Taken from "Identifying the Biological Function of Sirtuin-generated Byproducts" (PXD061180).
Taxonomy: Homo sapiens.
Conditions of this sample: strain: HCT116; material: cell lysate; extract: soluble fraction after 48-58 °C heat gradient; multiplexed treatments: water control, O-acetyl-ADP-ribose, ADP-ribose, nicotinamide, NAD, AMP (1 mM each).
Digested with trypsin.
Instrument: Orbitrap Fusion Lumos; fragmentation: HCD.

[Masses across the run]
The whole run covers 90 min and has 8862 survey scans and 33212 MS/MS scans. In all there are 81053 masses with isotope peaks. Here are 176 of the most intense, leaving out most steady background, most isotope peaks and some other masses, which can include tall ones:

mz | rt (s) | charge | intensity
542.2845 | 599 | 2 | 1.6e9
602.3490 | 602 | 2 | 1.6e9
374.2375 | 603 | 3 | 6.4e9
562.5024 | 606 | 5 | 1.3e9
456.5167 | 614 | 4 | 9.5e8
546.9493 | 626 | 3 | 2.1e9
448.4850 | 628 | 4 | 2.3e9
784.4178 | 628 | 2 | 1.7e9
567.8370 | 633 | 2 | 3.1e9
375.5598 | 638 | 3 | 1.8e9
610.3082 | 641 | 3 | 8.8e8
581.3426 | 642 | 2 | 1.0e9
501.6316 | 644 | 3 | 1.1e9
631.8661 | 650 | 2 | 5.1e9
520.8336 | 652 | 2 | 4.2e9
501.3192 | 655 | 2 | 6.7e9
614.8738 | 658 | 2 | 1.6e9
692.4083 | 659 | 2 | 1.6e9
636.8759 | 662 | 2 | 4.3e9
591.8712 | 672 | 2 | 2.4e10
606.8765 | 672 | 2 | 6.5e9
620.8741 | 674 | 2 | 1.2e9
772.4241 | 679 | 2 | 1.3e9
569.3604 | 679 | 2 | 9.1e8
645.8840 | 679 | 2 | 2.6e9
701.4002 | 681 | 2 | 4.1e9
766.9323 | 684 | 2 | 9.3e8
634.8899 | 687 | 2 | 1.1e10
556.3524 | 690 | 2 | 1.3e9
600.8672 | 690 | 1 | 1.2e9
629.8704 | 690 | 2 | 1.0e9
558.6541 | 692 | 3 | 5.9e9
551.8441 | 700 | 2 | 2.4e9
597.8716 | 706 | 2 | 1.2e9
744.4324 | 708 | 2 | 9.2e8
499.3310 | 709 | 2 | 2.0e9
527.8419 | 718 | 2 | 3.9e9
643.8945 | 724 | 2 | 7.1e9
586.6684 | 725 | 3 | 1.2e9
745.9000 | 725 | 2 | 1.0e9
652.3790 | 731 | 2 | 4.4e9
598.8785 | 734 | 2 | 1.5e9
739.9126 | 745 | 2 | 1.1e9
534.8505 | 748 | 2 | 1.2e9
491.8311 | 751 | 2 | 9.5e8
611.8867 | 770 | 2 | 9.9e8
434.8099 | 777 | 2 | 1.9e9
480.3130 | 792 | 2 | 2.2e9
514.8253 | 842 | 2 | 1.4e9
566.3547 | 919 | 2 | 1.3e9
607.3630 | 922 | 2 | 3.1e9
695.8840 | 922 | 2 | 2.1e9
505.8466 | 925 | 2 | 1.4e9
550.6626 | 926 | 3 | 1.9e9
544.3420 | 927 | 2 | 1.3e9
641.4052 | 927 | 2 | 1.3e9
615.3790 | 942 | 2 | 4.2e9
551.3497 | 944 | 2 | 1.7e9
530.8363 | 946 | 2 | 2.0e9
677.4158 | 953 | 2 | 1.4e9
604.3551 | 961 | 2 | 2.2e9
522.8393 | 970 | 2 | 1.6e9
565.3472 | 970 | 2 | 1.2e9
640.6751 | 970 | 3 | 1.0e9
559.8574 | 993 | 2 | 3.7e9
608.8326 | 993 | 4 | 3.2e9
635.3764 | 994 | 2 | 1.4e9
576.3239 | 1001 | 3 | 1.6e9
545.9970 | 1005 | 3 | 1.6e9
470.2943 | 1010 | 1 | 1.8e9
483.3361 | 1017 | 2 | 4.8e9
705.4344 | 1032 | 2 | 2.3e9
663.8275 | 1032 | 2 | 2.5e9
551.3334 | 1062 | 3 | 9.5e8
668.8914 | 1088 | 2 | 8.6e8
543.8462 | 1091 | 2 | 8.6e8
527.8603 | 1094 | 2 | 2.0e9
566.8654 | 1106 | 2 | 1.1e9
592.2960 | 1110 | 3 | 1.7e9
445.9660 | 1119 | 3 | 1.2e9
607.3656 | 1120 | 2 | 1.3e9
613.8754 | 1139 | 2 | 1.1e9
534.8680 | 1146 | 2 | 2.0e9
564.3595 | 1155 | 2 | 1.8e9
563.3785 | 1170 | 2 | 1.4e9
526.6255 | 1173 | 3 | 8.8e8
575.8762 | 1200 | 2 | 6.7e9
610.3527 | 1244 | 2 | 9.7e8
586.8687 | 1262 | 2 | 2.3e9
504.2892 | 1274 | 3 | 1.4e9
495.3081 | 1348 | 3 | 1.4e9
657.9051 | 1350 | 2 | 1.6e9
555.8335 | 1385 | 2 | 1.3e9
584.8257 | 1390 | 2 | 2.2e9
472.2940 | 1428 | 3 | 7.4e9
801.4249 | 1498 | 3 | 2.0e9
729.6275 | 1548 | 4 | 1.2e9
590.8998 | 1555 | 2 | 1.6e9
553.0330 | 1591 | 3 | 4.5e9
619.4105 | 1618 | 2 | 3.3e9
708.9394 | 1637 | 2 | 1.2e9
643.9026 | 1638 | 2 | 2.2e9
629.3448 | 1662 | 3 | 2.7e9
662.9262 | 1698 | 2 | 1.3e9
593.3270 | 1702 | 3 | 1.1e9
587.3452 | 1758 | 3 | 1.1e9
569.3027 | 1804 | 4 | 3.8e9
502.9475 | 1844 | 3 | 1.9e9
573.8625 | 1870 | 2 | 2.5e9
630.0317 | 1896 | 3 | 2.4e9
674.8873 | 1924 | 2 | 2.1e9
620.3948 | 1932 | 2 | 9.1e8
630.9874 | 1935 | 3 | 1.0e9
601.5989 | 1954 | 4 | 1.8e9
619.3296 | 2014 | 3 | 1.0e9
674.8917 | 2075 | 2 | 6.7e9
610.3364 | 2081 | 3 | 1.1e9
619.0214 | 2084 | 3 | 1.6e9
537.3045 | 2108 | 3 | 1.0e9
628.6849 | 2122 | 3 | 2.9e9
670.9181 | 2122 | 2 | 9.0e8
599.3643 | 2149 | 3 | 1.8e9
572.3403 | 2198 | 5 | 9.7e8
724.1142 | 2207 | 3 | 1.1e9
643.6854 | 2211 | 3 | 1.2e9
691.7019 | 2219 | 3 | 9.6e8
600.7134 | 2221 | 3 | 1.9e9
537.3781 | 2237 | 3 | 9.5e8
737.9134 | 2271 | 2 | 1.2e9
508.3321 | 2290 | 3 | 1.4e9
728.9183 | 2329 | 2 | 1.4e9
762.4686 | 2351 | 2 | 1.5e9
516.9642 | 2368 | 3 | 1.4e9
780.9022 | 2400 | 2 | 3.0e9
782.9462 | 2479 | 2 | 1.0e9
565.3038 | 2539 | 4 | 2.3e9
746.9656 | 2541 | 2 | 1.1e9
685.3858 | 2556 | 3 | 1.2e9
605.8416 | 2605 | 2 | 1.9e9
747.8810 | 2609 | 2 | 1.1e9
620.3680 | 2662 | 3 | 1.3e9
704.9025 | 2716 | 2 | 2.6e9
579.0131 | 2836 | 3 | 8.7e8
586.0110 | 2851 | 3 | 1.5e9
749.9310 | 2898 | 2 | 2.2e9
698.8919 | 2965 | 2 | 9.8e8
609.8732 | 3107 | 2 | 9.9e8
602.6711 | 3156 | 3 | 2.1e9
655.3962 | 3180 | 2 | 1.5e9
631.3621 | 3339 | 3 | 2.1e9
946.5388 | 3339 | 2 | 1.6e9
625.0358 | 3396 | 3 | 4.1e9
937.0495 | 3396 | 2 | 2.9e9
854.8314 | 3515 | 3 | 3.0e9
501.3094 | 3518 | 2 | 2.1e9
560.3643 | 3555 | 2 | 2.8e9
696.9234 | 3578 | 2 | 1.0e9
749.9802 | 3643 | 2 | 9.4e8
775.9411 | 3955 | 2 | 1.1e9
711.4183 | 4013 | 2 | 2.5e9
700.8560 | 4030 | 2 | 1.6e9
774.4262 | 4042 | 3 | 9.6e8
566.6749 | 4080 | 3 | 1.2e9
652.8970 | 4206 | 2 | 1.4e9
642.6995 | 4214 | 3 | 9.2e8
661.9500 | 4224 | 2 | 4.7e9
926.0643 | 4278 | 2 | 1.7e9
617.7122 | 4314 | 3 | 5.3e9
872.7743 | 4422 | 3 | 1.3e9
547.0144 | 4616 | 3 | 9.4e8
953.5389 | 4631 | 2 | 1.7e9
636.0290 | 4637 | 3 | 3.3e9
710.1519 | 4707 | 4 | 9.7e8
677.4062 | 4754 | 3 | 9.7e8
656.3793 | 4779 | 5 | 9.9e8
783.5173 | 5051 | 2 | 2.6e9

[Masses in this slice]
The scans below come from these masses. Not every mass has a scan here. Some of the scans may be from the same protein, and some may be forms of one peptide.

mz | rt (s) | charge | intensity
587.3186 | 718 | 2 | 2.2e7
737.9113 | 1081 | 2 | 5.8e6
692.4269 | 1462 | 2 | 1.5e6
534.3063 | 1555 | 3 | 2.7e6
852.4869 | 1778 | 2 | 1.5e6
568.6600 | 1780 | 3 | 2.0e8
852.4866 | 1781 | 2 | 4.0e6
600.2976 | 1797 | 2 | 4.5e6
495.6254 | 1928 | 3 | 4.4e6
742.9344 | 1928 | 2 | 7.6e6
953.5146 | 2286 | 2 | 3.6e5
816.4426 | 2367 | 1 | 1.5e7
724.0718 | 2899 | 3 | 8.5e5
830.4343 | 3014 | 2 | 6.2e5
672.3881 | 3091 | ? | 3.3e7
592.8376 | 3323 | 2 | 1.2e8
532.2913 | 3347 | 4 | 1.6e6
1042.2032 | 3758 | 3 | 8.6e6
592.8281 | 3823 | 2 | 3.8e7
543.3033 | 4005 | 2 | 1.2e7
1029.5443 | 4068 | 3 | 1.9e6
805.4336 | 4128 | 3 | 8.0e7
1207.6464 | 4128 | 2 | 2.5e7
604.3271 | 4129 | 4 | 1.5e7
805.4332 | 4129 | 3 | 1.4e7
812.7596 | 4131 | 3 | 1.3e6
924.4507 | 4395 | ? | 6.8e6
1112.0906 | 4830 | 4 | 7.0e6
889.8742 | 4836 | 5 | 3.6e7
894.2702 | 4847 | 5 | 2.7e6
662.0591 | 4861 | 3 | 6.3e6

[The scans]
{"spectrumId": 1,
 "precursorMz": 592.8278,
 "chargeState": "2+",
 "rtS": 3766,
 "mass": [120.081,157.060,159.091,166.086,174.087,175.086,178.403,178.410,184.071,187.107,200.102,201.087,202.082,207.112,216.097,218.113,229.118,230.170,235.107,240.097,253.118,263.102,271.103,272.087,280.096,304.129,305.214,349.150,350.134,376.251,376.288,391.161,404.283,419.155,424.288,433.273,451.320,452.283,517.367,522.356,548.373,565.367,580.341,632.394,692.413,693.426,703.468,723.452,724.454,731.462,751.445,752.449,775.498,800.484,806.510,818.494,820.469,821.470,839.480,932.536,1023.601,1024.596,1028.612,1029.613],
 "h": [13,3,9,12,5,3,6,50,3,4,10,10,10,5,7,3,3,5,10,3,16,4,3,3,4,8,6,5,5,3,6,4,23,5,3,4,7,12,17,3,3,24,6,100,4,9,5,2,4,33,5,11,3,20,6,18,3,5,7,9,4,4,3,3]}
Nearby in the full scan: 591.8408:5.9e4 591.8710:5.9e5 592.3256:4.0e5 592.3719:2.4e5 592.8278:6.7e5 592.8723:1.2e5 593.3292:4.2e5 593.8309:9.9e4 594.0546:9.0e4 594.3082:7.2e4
Annotation: 120.081: imm(F), 166.086: y1, 174.087: int(SN-CO), 184.071: int(SN-H2O), 187.107: int(VS), 202.082: int(SN), 229.118: int(LD), 235.107: y2-H2O, 253.118: y2, 305.214: intact tag, 349.150: y3-H2O, 350.134: y3-NH3, 376.288: a1, 404.283: b1, 517.367: b2, 632.394: b3, 703.468: a4, 731.462: b4, 800.484: b5-H2O, 818.494: b5, 932.536: b6
Best match: [TMTpro]-VLDVSNSF
P(correct): 0.99
Competing matches: none close

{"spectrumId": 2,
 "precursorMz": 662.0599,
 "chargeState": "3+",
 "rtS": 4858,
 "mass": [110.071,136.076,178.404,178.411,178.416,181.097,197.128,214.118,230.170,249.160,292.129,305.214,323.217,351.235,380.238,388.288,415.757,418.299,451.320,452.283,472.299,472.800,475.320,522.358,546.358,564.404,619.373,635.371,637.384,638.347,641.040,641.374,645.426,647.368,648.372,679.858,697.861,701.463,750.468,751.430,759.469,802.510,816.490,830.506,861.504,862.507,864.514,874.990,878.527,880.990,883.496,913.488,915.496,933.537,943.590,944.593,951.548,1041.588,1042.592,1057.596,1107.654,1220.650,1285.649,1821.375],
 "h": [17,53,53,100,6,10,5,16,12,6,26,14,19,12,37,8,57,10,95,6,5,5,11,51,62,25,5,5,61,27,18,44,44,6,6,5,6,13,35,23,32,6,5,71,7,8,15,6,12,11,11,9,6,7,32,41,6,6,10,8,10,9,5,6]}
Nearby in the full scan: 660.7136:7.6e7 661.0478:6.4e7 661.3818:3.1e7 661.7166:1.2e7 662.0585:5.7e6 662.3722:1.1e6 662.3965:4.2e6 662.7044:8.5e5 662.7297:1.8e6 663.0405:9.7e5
Annotation: 136.076: imm(Y), 214.118: int(VN), 292.129: int(YQ), 305.214: intact tag, 418.299: b1, 451.320: y1, 475.320: b2, 522.358: y2, 546.358: b3, 619.373: y3-H2O, 637.384: y3, 645.426: b4, 750.468: y4, 759.469: b5, 802.510: a6, 830.506: b6, 861.504: y5-NH3, 862.507: y5-NH3 isotope, 878.527: y5, 943.590: b7, 1041.588: y6
Best match: [TMTpro]-LGAVNALYQLDAK[TMTpro]
P(correct): 0.99
Competing matches: none close

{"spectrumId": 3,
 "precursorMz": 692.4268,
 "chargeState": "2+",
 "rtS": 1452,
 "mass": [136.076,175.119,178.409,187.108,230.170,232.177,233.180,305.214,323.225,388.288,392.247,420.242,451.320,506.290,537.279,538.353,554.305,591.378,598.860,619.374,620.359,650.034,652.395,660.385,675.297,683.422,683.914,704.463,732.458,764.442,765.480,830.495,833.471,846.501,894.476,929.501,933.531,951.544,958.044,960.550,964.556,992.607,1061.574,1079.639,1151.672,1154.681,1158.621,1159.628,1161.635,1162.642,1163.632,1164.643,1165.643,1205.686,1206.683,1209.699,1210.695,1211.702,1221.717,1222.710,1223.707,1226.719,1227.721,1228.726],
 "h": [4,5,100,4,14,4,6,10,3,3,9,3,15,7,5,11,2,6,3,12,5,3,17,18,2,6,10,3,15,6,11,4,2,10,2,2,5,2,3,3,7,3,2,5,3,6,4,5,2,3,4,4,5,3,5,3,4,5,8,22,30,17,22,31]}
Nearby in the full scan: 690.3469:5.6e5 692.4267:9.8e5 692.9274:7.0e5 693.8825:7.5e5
Annotation: 305.214: intact tag, 392.247: b1, 451.320: y1, 506.290: b2, 538.353: y2, 591.378: a3, 619.374: b3, 652.395: y3, 683.422: parent-H2O^2, 683.914: parent-NH3^2, 704.463: a4, 732.458: b4, 765.480: y4, 846.501: b5, 933.531: b6, 992.607: y6
Best match: [TMTpro]-SNLLNSK[TMTpro]
P(correct): 0.99
Competing matches: none close

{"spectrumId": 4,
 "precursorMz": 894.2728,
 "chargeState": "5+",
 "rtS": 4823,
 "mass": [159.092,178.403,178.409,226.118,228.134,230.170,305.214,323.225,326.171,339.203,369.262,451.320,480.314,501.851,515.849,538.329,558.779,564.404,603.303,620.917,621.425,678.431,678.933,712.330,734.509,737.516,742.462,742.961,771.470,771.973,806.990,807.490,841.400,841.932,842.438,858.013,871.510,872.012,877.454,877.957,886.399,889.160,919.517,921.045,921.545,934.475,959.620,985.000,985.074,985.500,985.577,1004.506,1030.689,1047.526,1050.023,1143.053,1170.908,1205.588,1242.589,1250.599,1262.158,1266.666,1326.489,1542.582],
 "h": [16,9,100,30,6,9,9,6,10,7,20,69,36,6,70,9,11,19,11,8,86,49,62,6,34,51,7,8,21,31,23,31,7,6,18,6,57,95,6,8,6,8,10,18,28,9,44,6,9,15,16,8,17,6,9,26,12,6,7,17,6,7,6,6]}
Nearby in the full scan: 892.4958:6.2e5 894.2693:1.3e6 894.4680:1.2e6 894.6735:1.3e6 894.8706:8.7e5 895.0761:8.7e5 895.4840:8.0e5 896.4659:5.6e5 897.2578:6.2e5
Annotation: 159.092: imm(W), 226.118: int(PQ), 228.134: int(VQ), 305.214: intact tag, 326.171: int(PLD), 339.203: int(PQL), 369.262: b1^2, 451.320: y1, 480.314: y6^2, 515.849: b4^2, 564.404: y2, 620.917: b6^2, 621.425: y3, 678.431: b7^2, 678.933: b7^2 isotope, 712.330: int(PLDWAE), 734.509: y4, 737.516: b1, 771.470: b8^2, 771.973: b8^2 isotope, 806.990: b9^2, 807.490: b9^2 isotope, 841.932: y12^2, 871.510: b10^2, 872.012: b10^2 isotope, 877.454: y13^2, 877.957: y13^2 isotope, 921.045: b11^2, 921.545: b11^2 isotope, 934.475: y14^2, 959.620: y6, 985.000: y15^2, 985.074: b12^2, 985.577: b12^2 isotope, 1030.689: b4
Best match: [TMTpro]-K[TMTpro]PPVPLDWAEVQSQGEETNASDQQNEPQLGLK[TMTpro] + a sodium ion in place of a proton (+21.982 Da) (site open)
P(correct): 0.90
Competing matches: none close

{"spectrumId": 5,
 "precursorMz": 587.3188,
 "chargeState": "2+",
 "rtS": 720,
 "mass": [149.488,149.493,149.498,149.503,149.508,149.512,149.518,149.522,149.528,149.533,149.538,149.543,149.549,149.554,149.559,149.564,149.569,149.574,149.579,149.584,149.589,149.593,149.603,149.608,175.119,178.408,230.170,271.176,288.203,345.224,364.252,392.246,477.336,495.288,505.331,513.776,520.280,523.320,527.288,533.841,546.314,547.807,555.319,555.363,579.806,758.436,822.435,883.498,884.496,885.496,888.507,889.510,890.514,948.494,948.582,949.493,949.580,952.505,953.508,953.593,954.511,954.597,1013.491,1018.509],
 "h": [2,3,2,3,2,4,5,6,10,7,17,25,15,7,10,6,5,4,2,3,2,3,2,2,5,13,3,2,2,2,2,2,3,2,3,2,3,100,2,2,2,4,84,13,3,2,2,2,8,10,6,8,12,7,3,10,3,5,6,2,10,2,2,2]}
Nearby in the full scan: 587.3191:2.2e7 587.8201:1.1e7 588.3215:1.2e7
Annotation: 175.119: y1, 271.176: y2-NH3, 288.203: y2, 364.252: a1, 392.246: b1, 477.336: a2, 505.331: b2, 555.319: parent-CH4SO^2, 822.435: b5-CH4SO
Best match: [TMTpro]-SLM[Oxidation]SM[Oxidation]IR
P(correct): 0.90
Competing matches: none close

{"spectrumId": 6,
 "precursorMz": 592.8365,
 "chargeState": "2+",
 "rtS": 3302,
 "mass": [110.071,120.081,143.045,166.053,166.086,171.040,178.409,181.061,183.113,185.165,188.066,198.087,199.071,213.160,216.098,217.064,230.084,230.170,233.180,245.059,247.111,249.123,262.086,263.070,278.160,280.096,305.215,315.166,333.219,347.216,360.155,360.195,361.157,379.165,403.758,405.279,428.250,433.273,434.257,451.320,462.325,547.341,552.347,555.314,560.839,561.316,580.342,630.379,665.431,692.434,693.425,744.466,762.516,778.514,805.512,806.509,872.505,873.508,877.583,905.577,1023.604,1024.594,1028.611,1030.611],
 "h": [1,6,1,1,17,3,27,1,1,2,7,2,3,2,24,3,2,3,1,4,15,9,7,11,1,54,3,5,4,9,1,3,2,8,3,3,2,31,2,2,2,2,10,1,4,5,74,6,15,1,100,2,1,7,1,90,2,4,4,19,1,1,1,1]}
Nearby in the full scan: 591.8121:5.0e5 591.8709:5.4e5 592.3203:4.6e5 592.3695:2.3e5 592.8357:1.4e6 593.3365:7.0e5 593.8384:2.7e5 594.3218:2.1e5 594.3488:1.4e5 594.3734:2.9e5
Annotation: 120.081: imm(F), 185.165: int(LV-CO), 213.160: int(LV), 216.098: y2-CH4SO, 247.111: int(VM[Oxidation]), 262.086: y2-H2O, 263.070: y2-NH3, 280.096: y2, 305.215: intact tag, 315.166: y3-CH4SO, 360.195: int(LVM[Oxidation]), 379.165: y3, 405.279: a1, 428.250: y4-CH4SO, 433.273: b1, 552.347: a2, 560.839: parent-CH4SO^2, 580.342: b2, 665.431: a3, 693.425: b3, 778.514: a4, 806.509: b4, 877.583: a5, 905.577: b5
Best match: [TMTpro]-QFILVM[Oxidation]N
P(correct): 0.98
Competing matches: none close

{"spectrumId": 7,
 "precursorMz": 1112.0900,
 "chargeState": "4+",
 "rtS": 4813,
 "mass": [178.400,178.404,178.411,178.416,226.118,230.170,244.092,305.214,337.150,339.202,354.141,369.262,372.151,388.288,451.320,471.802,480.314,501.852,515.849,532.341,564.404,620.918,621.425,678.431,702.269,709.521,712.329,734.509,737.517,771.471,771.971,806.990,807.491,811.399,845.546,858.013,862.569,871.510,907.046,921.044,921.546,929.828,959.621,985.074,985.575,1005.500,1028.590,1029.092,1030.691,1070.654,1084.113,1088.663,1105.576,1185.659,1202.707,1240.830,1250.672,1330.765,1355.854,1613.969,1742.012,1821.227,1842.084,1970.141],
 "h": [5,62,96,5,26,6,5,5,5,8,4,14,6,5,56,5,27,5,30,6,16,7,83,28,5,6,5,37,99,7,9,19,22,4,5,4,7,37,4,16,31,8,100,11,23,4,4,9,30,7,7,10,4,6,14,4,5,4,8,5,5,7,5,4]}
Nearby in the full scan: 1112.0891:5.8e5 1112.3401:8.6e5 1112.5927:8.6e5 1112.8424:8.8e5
Compared with scan 4, the neutral mass is about 22.00 Da lighter. Shared peaks include that scan's b11^2, b12^2, y1, y2, y3, y4, y6 and y6^2.
Annotation: 226.118: int(PQ), 244.092: int(DQ), 305.214: intact tag, 339.202: int(PQL), 369.262: b1^2, 372.151: int(DQQ), 451.320: y1, 471.802: y6-NH3^2, 480.314: y6^2, 515.849: b4^2, 564.404: y2, 620.918: b6^2, 621.425: y3, 678.431: b7^2, 709.521: a1, 712.329: int(PLDWAE), 734.509: y4, 737.517: b1, 771.471: b8^2, 771.971: b8^2 isotope, 806.990: b9^2, 807.491: b9^2 isotope, 845.546: y5-NH3, 862.569: y5, 871.510: b10^2, 921.044: b11^2, 921.546: b11^2 isotope, 959.621: y6, 985.074: b12^2, 985.575: b12^2 isotope, 1028.590: b13^2, 1029.092: b13^2 isotope, 1030.691: b4, 1070.654: y7-H2O, 1084.113: b14-NH3^2, 1088.663: y7, 1185.659: b16^2, 1202.707: y8, 1240.830: b6, 1330.765: y9, 1355.854: b7, 1742.012: b10
Best match: [TMTpro]-K[TMTpro]PPVPLDWAEVQSQGEETNASDQQNEPQLGLK[TMTpro]
P(correct): 0.99
Competing matches: none close

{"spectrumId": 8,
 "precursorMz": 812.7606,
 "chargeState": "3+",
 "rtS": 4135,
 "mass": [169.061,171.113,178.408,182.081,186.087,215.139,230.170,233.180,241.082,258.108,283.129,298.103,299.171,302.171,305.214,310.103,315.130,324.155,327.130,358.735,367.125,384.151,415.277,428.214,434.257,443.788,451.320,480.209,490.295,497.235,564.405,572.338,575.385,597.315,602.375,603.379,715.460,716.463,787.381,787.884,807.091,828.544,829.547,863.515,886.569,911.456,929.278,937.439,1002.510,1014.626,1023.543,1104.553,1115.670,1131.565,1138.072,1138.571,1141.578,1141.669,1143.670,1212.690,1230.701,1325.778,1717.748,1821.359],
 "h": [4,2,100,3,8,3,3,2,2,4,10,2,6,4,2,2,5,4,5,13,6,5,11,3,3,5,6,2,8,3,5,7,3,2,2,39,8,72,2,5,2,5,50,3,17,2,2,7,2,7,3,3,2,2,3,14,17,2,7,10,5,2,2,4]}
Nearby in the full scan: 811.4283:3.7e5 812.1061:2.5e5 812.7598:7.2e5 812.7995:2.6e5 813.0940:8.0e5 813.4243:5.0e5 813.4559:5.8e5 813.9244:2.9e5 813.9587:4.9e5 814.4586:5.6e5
Annotation: 305.214: intact tag, 434.257: b1, 451.320: y1, 564.405: y2, 597.315: b2, 807.091: parent-NH3^3, 863.515: y5, 1023.543: b6
Best match: [TMTpro]-EYAQNIWNVEPSDLK[TMTpro] with a sodium ion in place of a proton (+21.982 Da); the site is not settled
P(correct): 0.40
Competing matches: something else (confidence 0.60)

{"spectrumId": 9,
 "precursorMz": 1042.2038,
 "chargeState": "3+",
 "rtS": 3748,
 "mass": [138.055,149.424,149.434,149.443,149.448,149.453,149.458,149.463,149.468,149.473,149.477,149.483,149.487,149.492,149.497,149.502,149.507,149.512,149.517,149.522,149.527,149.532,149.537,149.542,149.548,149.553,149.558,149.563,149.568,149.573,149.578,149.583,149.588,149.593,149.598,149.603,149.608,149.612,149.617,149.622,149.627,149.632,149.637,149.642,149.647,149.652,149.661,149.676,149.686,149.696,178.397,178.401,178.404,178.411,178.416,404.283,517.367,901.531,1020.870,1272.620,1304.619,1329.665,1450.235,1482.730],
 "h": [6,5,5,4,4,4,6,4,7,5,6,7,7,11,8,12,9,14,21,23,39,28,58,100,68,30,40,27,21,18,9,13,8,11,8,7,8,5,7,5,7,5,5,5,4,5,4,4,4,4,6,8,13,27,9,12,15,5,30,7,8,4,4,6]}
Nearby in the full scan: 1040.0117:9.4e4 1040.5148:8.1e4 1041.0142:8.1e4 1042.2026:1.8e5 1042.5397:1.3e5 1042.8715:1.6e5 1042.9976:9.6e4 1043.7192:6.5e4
Annotation: none
Best match: unassigned

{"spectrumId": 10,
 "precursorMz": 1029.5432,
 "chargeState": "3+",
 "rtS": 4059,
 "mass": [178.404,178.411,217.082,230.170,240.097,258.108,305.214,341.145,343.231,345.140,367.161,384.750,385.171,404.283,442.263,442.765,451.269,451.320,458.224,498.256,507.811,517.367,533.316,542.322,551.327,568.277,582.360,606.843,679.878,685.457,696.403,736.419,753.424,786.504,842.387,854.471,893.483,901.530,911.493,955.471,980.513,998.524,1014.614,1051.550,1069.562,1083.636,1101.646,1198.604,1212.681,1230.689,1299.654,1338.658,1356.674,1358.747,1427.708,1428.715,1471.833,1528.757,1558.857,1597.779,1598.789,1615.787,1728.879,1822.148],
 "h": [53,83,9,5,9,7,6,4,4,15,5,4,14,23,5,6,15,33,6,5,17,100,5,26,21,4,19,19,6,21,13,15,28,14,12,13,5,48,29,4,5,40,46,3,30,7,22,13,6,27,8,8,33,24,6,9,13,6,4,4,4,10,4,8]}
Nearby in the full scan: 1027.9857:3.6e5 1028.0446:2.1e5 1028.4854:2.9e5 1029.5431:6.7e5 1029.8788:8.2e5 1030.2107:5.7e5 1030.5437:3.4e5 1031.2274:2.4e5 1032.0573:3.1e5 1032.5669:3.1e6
Annotation: 217.082: int(TD), 240.097: int(EQ-H2O), 258.108: int(EQ), 305.214: intact tag, 345.140: int(SEQ), 385.171: int(PATD), 404.283: b1, 451.320: y1, 458.224: int(LSEQ), 498.256: int(PATDL), 517.367: b2, 582.360: y2, 685.457: b4, 696.403: y3, 753.424: y4, 786.504: b5, 854.471: y5, 893.483: y6-H2O, 901.530: b6, 911.493: y6, 980.513: y7-H2O, 998.524: y7, 1014.614: b7, 1051.550: y8-H2O, 1069.562: y8, 1083.636: b8-H2O, 1101.646: b8, 1198.604: y9, 1212.681: b9-H2O, 1230.689: b9, 1299.654: y10, 1338.658: y11-H2O, 1356.674: y11, 1358.747: b10, 1427.708: y12, 1428.715: y12 isotope, 1471.833: b11, 1528.757: y13, 1558.857: b12, 1597.779: y14-H2O, 1598.789: y14-H2O isotope, 1615.787: y14, 1728.879: y15
Best match: [TMTpro]-VIPATDLSEQISTAGTEASGTGNMK[TMTpro]
P(correct): 0.99
Competing matches: none close

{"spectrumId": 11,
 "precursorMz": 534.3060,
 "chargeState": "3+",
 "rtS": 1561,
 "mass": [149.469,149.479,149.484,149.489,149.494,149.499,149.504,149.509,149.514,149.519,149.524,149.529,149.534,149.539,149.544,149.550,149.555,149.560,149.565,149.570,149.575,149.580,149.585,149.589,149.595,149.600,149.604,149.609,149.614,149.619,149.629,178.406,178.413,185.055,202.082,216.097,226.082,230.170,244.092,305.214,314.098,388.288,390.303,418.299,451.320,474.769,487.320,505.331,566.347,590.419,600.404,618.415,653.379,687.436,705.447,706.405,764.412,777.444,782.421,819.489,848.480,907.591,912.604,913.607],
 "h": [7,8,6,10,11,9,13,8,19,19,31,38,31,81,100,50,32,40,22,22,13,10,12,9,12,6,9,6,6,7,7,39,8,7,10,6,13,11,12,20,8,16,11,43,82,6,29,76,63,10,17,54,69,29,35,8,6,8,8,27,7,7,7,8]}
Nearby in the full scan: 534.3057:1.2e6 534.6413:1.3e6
Annotation: 305.214: intact tag, 390.303: a1, 418.299: b1, 451.320: y1, 487.320: b2-H2O, 505.331: b2, 566.347: y2, 590.419: a3, 600.404: b3-H2O, 618.415: b3, 653.379: y3, 687.436: b4-H2O, 705.447: b4, 764.412: y4-H2O, 782.421: y4, 819.489: b5
Best match: [TMTpro]-ISLSNESN[Deamidated]K[TMTpro]
P(correct): 0.99
Competing matches: none close

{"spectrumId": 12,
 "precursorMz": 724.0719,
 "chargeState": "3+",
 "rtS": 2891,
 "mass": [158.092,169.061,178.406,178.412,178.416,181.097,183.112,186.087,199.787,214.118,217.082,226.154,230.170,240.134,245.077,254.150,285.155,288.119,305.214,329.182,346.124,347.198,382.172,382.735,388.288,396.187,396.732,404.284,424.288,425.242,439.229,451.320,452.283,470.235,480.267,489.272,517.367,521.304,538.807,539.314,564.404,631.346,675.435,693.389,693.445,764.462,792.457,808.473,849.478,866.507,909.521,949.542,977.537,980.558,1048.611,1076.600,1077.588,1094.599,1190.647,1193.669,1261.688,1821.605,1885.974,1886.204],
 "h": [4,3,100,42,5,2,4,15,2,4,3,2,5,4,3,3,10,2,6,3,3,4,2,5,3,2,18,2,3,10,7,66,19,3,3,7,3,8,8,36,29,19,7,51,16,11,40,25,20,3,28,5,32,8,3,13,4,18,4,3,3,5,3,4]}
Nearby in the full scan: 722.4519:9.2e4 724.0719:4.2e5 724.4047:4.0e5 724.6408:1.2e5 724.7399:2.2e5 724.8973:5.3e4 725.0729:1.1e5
Annotation: 158.092: int(GQ-CO), 186.087: int(GQ), 214.118: int(VN), 217.082: int(TD), 245.077: int(DE), 254.150: int(PGV), 285.155: int(VGQ), 288.119: int(ATD), 305.214: intact tag, 346.124: int(TDE), 424.288: a1, 439.229: int(PGVGQ), 451.320: y1, 452.283: b1, 521.304: b2-H2O, 539.314: b2, 564.404: y2, 675.435: y3-H2O, 693.389: b4, 693.445: y3, 764.462: a5, 792.457: b5, 808.473: y4, 849.478: b6, 909.521: y5, 949.542: a7, 977.537: b7, 980.558: y6, 1048.611: a8, 1076.600: b8, 1094.599: y7, 1190.647: b9, 1193.669: y8, 1261.688: b10
Best match: [TMTpro]-FSPGVGQVNATDEIK[TMTpro]
P(correct): 0.99
Competing matches: none close

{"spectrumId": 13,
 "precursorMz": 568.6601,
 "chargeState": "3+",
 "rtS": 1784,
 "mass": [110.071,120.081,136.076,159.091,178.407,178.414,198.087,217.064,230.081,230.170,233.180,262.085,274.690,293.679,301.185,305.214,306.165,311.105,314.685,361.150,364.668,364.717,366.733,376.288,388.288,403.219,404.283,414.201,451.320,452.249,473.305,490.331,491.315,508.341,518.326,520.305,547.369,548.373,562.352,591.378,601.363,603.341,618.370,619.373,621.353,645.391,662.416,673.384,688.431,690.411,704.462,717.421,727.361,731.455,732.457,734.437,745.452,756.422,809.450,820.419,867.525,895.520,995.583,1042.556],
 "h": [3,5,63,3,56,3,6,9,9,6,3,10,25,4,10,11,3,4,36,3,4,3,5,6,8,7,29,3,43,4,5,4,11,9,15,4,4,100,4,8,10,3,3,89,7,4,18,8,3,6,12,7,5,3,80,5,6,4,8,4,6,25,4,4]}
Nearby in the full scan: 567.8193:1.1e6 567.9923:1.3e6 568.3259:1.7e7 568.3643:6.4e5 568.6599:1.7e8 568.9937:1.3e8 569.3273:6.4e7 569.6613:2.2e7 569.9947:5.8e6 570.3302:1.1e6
Annotation: 136.076: imm(Y), 262.085: int(M[Oxidation]N), 274.690: y2^2, 305.214: intact tag, 311.105: int(YM[Oxidation]), 376.288: a1, 404.283: b1, 451.320: y1, 473.305: b2-H2O, 491.315: b2, 548.373: y2, 591.378: a3, 601.363: b3-H2O, 619.373: b3, 645.391: y3-NH3, 662.416: y3, 704.462: a4, 732.457: b4, 745.452: y4-CH4SO, 809.450: y4, 867.525: a5, 895.520: b5, 1042.556: b6
Best match: [TMTpro]-VSQLYM[Oxidation]NPK[TMTpro]
P(correct): 0.99
Competing matches: none close

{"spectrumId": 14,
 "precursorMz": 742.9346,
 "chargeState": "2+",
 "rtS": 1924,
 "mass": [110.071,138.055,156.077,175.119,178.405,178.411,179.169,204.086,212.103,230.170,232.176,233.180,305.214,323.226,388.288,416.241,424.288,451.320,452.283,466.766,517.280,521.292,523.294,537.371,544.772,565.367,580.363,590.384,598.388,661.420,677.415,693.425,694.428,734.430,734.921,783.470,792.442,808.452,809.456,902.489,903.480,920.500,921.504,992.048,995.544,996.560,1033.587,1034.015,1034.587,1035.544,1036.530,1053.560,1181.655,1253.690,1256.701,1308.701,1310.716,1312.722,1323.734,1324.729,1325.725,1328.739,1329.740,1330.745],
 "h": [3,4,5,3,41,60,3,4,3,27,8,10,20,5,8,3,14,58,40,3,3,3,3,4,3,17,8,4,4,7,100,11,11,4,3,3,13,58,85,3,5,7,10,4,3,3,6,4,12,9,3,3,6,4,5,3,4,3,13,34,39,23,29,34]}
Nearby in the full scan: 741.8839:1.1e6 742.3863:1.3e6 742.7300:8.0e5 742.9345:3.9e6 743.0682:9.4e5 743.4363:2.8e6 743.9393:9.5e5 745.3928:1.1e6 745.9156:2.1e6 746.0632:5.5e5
Annotation: 305.214: intact tag, 424.288: a1, 451.320: y1, 452.283: b1, 537.371: a2, 565.367: b2, 580.363: y2, 677.415: y3, 693.425: b3, 792.442: y4, 808.452: b4, 902.489: y5-H2O, 903.480: y5-NH3, 920.500: y5, 1033.587: y6
Best match: [TMTpro]-FIQDPEK[TMTpro]
P(correct): 0.99
Competing matches: none close

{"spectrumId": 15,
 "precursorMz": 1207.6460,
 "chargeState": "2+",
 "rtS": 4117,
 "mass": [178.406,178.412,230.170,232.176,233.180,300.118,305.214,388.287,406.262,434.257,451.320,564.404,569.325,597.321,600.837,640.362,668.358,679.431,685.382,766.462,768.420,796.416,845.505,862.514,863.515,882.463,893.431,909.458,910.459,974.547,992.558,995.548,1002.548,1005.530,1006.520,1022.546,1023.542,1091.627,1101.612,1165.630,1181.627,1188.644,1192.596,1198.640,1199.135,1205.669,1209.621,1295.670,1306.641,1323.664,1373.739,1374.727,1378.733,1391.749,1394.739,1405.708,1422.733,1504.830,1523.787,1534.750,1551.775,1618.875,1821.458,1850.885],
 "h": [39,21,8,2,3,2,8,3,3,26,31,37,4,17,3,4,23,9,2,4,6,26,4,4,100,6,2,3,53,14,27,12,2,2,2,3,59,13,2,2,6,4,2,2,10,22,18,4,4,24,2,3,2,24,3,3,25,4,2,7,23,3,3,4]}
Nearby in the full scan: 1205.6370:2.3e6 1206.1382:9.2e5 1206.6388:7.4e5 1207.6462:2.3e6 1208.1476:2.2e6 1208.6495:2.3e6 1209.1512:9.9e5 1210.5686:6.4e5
Annotation: 300.118: int(PSD), 305.214: intact tag, 406.262: a1, 434.257: b1, 451.320: y1, 564.404: y2, 569.325: a2, 597.321: b2, 640.362: a3, 668.358: b3, 679.431: y3, 766.462: y4, 768.420: a4, 796.416: b4, 845.505: y5-H2O, 863.515: y5, 882.463: a5, 893.431: b5-NH3, 910.459: b5, 974.547: y6-H2O, 992.558: y6, 995.548: a6, 1005.530: b6-H2O, 1006.520: b6-NH3, 1023.542: b6, 1091.627: y7, 1181.627: a7, 1188.644: y8-NH3, 1192.596: b7-NH3, 1198.640: parent-H2O^2, 1199.135: parent-NH3^2, 1205.669: y8, 1209.621: b7, 1295.670: a8, 1306.641: b8-NH3, 1323.664: b8, 1373.739: y9-H2O, 1374.727: y9-NH3, 1391.749: y9, 1394.739: a9, 1405.708: b9-NH3, 1422.733: b9, 1504.830: y10, 1523.787: a10, 1534.750: b10-NH3, 1551.775: b10, 1618.875: y11, 1850.885: b13
Best match: [TMTpro]-EYAQNIWNVEPSDLK[TMTpro]
P(correct): 0.99
Competing matches: none close

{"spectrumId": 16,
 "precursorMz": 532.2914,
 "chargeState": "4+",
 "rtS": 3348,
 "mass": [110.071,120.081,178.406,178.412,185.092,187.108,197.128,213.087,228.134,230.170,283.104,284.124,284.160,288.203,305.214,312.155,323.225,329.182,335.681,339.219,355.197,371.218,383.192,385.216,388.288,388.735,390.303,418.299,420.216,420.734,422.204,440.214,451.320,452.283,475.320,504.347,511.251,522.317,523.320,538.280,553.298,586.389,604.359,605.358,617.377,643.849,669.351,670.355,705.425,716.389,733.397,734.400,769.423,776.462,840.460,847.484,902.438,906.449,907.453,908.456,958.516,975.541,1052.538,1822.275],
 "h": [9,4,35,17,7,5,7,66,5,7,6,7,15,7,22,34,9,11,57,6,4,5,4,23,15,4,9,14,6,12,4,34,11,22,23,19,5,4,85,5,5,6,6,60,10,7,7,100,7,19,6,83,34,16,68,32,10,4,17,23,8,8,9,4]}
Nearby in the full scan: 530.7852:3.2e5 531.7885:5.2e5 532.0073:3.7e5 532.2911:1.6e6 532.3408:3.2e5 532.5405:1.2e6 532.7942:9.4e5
Annotation: 120.081: imm(F), 185.092: int(PD-CO), 213.087: int(PD), 228.134: int(VQ), 284.124: int(APD), 305.214: intact tag, 312.155: int(PDV), 383.192: int(VAPD), 440.214: int(PDVQ), 451.320: y1, 452.283: b1, 523.320: b2, 553.298: int(PDVQI), 605.358: y3, 643.849: y9^2, 670.355: b3, 705.425: b4-CH4SO, 716.389: y4-H2O, 734.400: y4, 769.423: b4, 776.462: b5-CH4SO, 840.460: b5, 847.484: y5, 958.516: y6-NH3, 975.541: y6, 1052.538: b7
Best match: [TMTpro]-FAM[Oxidation]VAPDVQIED[Dehydrated]GK[TMTpro]
P(correct): 0.85
Competing matches: something else (confidence 0.15)

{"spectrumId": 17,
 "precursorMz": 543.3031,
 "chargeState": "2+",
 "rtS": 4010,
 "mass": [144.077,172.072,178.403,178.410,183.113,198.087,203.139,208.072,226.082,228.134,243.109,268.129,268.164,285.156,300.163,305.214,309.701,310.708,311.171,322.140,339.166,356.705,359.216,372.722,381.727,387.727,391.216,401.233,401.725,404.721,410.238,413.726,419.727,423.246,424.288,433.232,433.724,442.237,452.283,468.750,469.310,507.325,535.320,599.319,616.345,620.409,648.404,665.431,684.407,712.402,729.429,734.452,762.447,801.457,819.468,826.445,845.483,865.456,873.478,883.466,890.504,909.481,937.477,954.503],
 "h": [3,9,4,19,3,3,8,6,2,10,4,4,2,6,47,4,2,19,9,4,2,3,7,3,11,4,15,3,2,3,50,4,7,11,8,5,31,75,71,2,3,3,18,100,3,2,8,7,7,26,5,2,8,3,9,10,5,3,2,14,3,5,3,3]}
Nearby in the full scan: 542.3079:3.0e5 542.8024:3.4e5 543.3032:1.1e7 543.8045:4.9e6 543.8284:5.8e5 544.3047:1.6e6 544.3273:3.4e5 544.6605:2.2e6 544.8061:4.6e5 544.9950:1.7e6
Annotation: 203.139: y2, 243.109: int(NGA), 285.156: int(LNG), 305.214: intact tag, 424.288: a1, 452.283: b1, 535.320: b2-CH4SO, 599.319: b2, 648.404: b3-CH4SO, 684.407: a3, 712.402: b3, 762.447: b4-CH4SO, 819.468: b5-CH4SO, 826.445: b4, 865.456: b5-H2O, 883.466: b5, 890.504: b6-CH4SO, 937.477: b6-NH3, 954.503: b6
Best match: [TMTpro]-FM[Oxidation]LNGAL
P(correct): 0.99
Competing matches: none close

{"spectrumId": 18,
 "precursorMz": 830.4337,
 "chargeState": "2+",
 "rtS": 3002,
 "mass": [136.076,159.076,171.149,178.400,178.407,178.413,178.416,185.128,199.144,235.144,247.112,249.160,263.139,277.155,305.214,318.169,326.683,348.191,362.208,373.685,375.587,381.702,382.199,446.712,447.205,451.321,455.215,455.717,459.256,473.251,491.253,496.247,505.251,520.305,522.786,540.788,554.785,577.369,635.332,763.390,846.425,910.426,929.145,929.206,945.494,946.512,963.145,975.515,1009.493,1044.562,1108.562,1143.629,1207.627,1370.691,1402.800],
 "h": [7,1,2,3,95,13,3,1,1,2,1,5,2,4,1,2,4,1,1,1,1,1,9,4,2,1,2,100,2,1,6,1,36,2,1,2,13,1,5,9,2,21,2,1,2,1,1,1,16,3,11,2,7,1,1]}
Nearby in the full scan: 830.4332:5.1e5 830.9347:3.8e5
Annotation: 136.076: imm(Y), 159.076: y2-H2O, 305.214: intact tag, 520.305: b2, 635.332: b3, 763.390: b4, 846.425: b5-CH4SO, 910.426: b5, 945.494: b6-CH4SO, 1009.493: b6, 1044.562: b7-CH4SO, 1108.562: b7, 1143.629: b8-CH4SO, 1207.627: b8, 1370.691: b9
Best match: [TMTpro]-TNDQM[Oxidation]VVVYLAS
P(correct): 0.99
Competing matches: none close

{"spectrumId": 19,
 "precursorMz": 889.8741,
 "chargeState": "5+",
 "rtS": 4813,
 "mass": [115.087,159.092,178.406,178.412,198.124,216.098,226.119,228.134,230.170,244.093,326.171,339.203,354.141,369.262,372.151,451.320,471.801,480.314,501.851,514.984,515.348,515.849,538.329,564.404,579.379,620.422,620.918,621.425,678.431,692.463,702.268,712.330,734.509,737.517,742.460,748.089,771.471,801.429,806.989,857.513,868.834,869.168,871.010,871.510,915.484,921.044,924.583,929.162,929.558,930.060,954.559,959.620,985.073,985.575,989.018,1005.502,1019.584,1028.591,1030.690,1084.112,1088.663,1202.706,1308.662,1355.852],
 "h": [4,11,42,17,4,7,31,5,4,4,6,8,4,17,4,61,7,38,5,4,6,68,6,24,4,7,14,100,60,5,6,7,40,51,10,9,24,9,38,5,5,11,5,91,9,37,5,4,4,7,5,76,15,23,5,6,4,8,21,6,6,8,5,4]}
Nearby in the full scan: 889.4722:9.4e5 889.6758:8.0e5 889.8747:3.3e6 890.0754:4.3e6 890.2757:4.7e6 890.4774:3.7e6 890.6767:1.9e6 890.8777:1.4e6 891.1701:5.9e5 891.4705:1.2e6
Same neutral mass as scan 7, at another charge and at about the same time. The peaks in common include that scan's y1, y2, y3, y4, y6, y6^2, y7 and y8.
Annotation: 159.092: imm(W), 198.124: int(PQ-CO), 216.098: int(QS), 226.119: int(PQ), 228.134: int(VQ), 244.093: int(DQ), 326.171: int(PLD), 339.203: int(PQL), 369.262: b1^2, 372.151: int(DQQ), 451.320: y1, 471.801: y6-NH3^2, 480.314: y6^2, 515.849: b4^2, 564.404: y2, 620.918: b6^2, 621.425: y3, 678.431: b7^2, 712.330: int(PLDWAE), 734.509: y4, 737.517: b1, 771.471: b8^2, 806.989: b9^2, 871.510: b10^2, 921.044: b11^2, 959.620: y6, 985.073: b12^2, 985.575: b12^2 isotope, 1019.584: b13-H2O^2, 1028.591: b13^2, 1030.690: b4, 1084.112: b14-NH3^2, 1088.663: y7, 1202.706: y8, 1355.852: b7
Best match: [TMTpro]-K[TMTpro]PPVPLDWAEVQSQGEETNASDQQNEPQLGLK[TMTpro]
P(correct): 0.99
Competing matches: none close

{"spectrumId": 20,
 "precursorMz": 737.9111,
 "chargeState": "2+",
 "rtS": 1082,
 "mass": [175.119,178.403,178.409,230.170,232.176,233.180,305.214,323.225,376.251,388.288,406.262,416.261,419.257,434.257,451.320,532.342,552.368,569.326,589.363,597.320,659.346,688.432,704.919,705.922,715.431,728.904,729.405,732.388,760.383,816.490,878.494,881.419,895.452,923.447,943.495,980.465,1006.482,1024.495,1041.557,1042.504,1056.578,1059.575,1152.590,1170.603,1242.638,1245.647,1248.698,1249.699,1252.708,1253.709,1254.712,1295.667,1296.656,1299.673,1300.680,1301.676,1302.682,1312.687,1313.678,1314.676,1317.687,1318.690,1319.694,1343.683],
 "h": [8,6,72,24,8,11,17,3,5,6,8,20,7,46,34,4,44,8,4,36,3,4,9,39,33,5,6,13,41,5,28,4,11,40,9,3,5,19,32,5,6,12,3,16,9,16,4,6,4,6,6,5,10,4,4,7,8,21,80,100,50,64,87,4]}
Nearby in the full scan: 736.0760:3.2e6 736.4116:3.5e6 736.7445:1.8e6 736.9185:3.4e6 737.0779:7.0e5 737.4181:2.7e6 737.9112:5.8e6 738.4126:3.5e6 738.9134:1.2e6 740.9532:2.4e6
Annotation: 175.119: y1, 305.214: intact tag, 416.261: y3, 419.257: b1, 532.342: b2, 589.363: b3, 659.346: y6, 688.432: b4, 729.405: parent-NH3^2, 816.490: b5, 943.495: y9, 1041.557: b8-H2O, 1056.578: y10, 1059.575: b8
Best match: [TMTpro]-NLGVQAGDIQR
P(correct): 0.60
Competing matches: something else (confidence 0.40)

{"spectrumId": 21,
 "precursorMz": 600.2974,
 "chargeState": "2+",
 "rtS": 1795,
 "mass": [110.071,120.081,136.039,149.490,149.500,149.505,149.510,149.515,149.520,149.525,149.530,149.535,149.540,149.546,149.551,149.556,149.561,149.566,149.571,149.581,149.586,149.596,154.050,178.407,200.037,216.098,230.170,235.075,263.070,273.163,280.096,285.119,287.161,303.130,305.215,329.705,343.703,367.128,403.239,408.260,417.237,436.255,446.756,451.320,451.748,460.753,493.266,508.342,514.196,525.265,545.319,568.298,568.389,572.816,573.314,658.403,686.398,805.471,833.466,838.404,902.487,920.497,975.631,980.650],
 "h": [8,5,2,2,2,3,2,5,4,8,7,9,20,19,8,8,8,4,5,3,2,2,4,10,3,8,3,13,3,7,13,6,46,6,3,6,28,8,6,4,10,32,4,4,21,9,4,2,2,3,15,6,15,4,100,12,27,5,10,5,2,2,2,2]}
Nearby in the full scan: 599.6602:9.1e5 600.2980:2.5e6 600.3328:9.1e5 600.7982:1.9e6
Annotation: 110.071: imm(H), 120.081: imm(F), 216.098: y2-CH4SO, 235.075: int(SM[Oxidation]), 263.070: y2-NH3, 280.096: y2, 303.130: y3-CH4SO, 305.215: intact tag, 367.128: y3, 408.260: a1, 417.237: b4^2, 436.255: b1, 451.748: b5-H2O^2, 460.753: b5^2, 514.196: y4, 525.265: b6-H2O^2, 545.319: a2, 568.298: parent-CH4SO^2, 573.314: b2, 658.403: a3, 686.398: b3, 805.471: a4, 833.466: b4, 902.487: b5-H2O, 920.497: b5
Best match: [TMTpro]-MHIFSM[Oxidation]N
P(correct): 0.98
Competing matches: none close

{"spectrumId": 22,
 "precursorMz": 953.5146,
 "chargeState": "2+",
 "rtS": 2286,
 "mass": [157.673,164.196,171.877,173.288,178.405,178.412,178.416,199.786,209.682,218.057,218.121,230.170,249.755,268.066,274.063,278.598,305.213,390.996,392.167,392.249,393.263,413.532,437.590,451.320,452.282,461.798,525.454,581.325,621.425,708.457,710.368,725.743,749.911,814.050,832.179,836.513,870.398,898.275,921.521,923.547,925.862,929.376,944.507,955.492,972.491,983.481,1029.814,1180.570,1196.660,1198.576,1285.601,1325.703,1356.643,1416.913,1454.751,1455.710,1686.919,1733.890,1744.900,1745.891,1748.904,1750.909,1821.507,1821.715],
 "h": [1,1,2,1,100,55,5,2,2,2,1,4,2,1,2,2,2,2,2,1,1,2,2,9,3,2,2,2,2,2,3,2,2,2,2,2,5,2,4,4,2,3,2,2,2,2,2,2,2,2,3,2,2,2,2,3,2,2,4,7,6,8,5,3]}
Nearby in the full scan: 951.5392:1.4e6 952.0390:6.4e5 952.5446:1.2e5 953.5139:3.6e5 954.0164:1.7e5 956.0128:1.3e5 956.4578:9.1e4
Annotation: 305.213: intact tag, 451.320: y1, 452.282: b1, 581.325: b2, 621.425: y3, 708.457: y4, 710.368: b3, 836.513: y5, 870.398: b4, 923.547: y6, 944.507: parent-H2O^2, 955.492: a5, 983.481: b5, 1180.570: b7-H2O, 1196.660: y8, 1198.576: b7, 1285.601: b8, 1325.703: y9, 1356.643: b9, 1454.751: y10, 1455.710: b10
Best match: [TMTpro]-FEEC[Carbamidomethyl]ISQSAVK[TMTpro]
P(correct): 0.99
Competing matches: none close

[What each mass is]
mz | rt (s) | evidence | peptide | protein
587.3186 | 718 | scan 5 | [TMTpro]-SLM[Oxidation]SM[Oxidation]IR | SHTN1
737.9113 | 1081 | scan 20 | [TMTpro]-NLGVQAGDIQR (uncertain) | PLXNB2, if the peptide is right
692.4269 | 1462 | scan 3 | [TMTpro]-SNLLNSK[TMTpro] | PLXNB2 (or a close relative)
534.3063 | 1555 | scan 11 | [TMTpro]-ISLSNESN[Deamidated]K[TMTpro] | PYGL
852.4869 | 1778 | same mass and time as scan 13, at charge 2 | [TMTpro]-VSQLYM[Oxidation]NPK[TMTpro] | PYGL
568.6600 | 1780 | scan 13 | [TMTpro]-VSQLYM[Oxidation]NPK[TMTpro] | PYGL
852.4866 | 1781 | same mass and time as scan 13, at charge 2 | [TMTpro]-VSQLYM[Oxidation]NPK[TMTpro] | PYGL
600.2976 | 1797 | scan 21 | [TMTpro]-MHIFSM[Oxidation]N | UBA2
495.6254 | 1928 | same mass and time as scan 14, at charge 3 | [TMTpro]-FIQDPEK[TMTpro] | UBR2
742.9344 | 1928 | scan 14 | [TMTpro]-FIQDPEK[TMTpro] | UBR2
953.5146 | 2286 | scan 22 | [TMTpro]-FEEC[Carbamidomethyl]ISQSAVK[TMTpro] | MFN2 (or a close relative)
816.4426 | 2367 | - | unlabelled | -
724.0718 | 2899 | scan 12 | [TMTpro]-FSPGVGQVNATDEIK[TMTpro] | UBR2
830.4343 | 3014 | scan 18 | [TMTpro]-TNDQM[Oxidation]VVVYLAS | PSMD7
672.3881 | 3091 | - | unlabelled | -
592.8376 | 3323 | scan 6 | [TMTpro]-QFILVM[Oxidation]N | UBA2
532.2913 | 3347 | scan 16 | [TMTpro]-FAM[Oxidation]VAPDVQIED[Dehydrated]GK[TMTpro] | UBA2
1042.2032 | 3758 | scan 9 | unlabelled | -
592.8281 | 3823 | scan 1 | [TMTpro]-VLDVSNSF | PSMD7
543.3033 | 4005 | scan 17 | [TMTpro]-FM[Oxidation]LNGAL | PYGL (or a close relative)
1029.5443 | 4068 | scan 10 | [TMTpro]-VIPATDLSEQISTAGTEASGTGNMK[TMTpro] | PYGL
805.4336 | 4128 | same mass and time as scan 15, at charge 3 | [TMTpro]-EYAQNIWNVEPSDLK[TMTpro] | PYGL
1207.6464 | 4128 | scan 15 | [TMTpro]-EYAQNIWNVEPSDLK[TMTpro] | PYGL
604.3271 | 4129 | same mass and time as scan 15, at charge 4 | [TMTpro]-EYAQNIWNVEPSDLK[TMTpro] | PYGL
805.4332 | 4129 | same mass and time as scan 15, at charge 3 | [TMTpro]-EYAQNIWNVEPSDLK[TMTpro] | PYGL
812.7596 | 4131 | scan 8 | [TMTpro]-EYAQNIWNVEPSDLK[TMTpro] plus a sodium ion in place of a proton (+21.982 Da), site not determined (only a guess) | PYGL, if the peptide is right
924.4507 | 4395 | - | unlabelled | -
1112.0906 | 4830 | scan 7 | [TMTpro]-K[TMTpro]PPVPLDWAEVQSQGEETNASDQQNEPQLGLK[TMTpro] | UBA2
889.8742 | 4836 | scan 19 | [TMTpro]-K[TMTpro]PPVPLDWAEVQSQGEETNASDQQNEPQLGLK[TMTpro] | UBA2
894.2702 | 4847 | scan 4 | [TMTpro]-K[TMTpro]PPVPLDWAEVQSQGEETNASDQQNEPQLGLK[TMTpro] + a sodium ion in place of a proton (+21.982 Da) (site open) | UBA2
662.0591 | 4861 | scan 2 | [TMTpro]-LGAVNALYQLDAK[TMTpro] | PLXNB2

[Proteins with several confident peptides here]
- Scans 1 and 18: 2 peptides of 26S proteasome non-ATPase regulatory subunit 7 (PSMD7, P51665). These scans cover residues 47-54 and 253-264 of its 324 residues.
- Scans 2 and 3: 2 peptides of Plexin-B2 (PLXNB2, O15031). These scans cover residues 48-60 and 1320-1326 of its 1838 residues. 1 of the peptides could also come from a close relative. Scan 20 may belong here too.
- Scans 4, 6, 7, 16, 19 and 21: 4 peptides of SUMO-activating enzyme subunit 2 (UBA2, Q9UBT2). These scans cover residues 108-114, 277-308, 363-369 and 473-486 of its 640 residues.
- Scans 10, 11, 13, 15 and 17: 5 peptides of Glycogen phosphorylase, liver form (PYGL, P06737). These scans cover residues 657-688, 788-796 and 820-843 of its 847 residues. 1 of the peptides could also come from a close relative. Scan 8 may belong here too.
- Scans 12 and 14: 2 peptides of E3 ubiquitin-protein ligase UBR2 (UBR2, Q8IWV8). These scans cover residues 765-779 and 1143-1149 of its 1755 residues.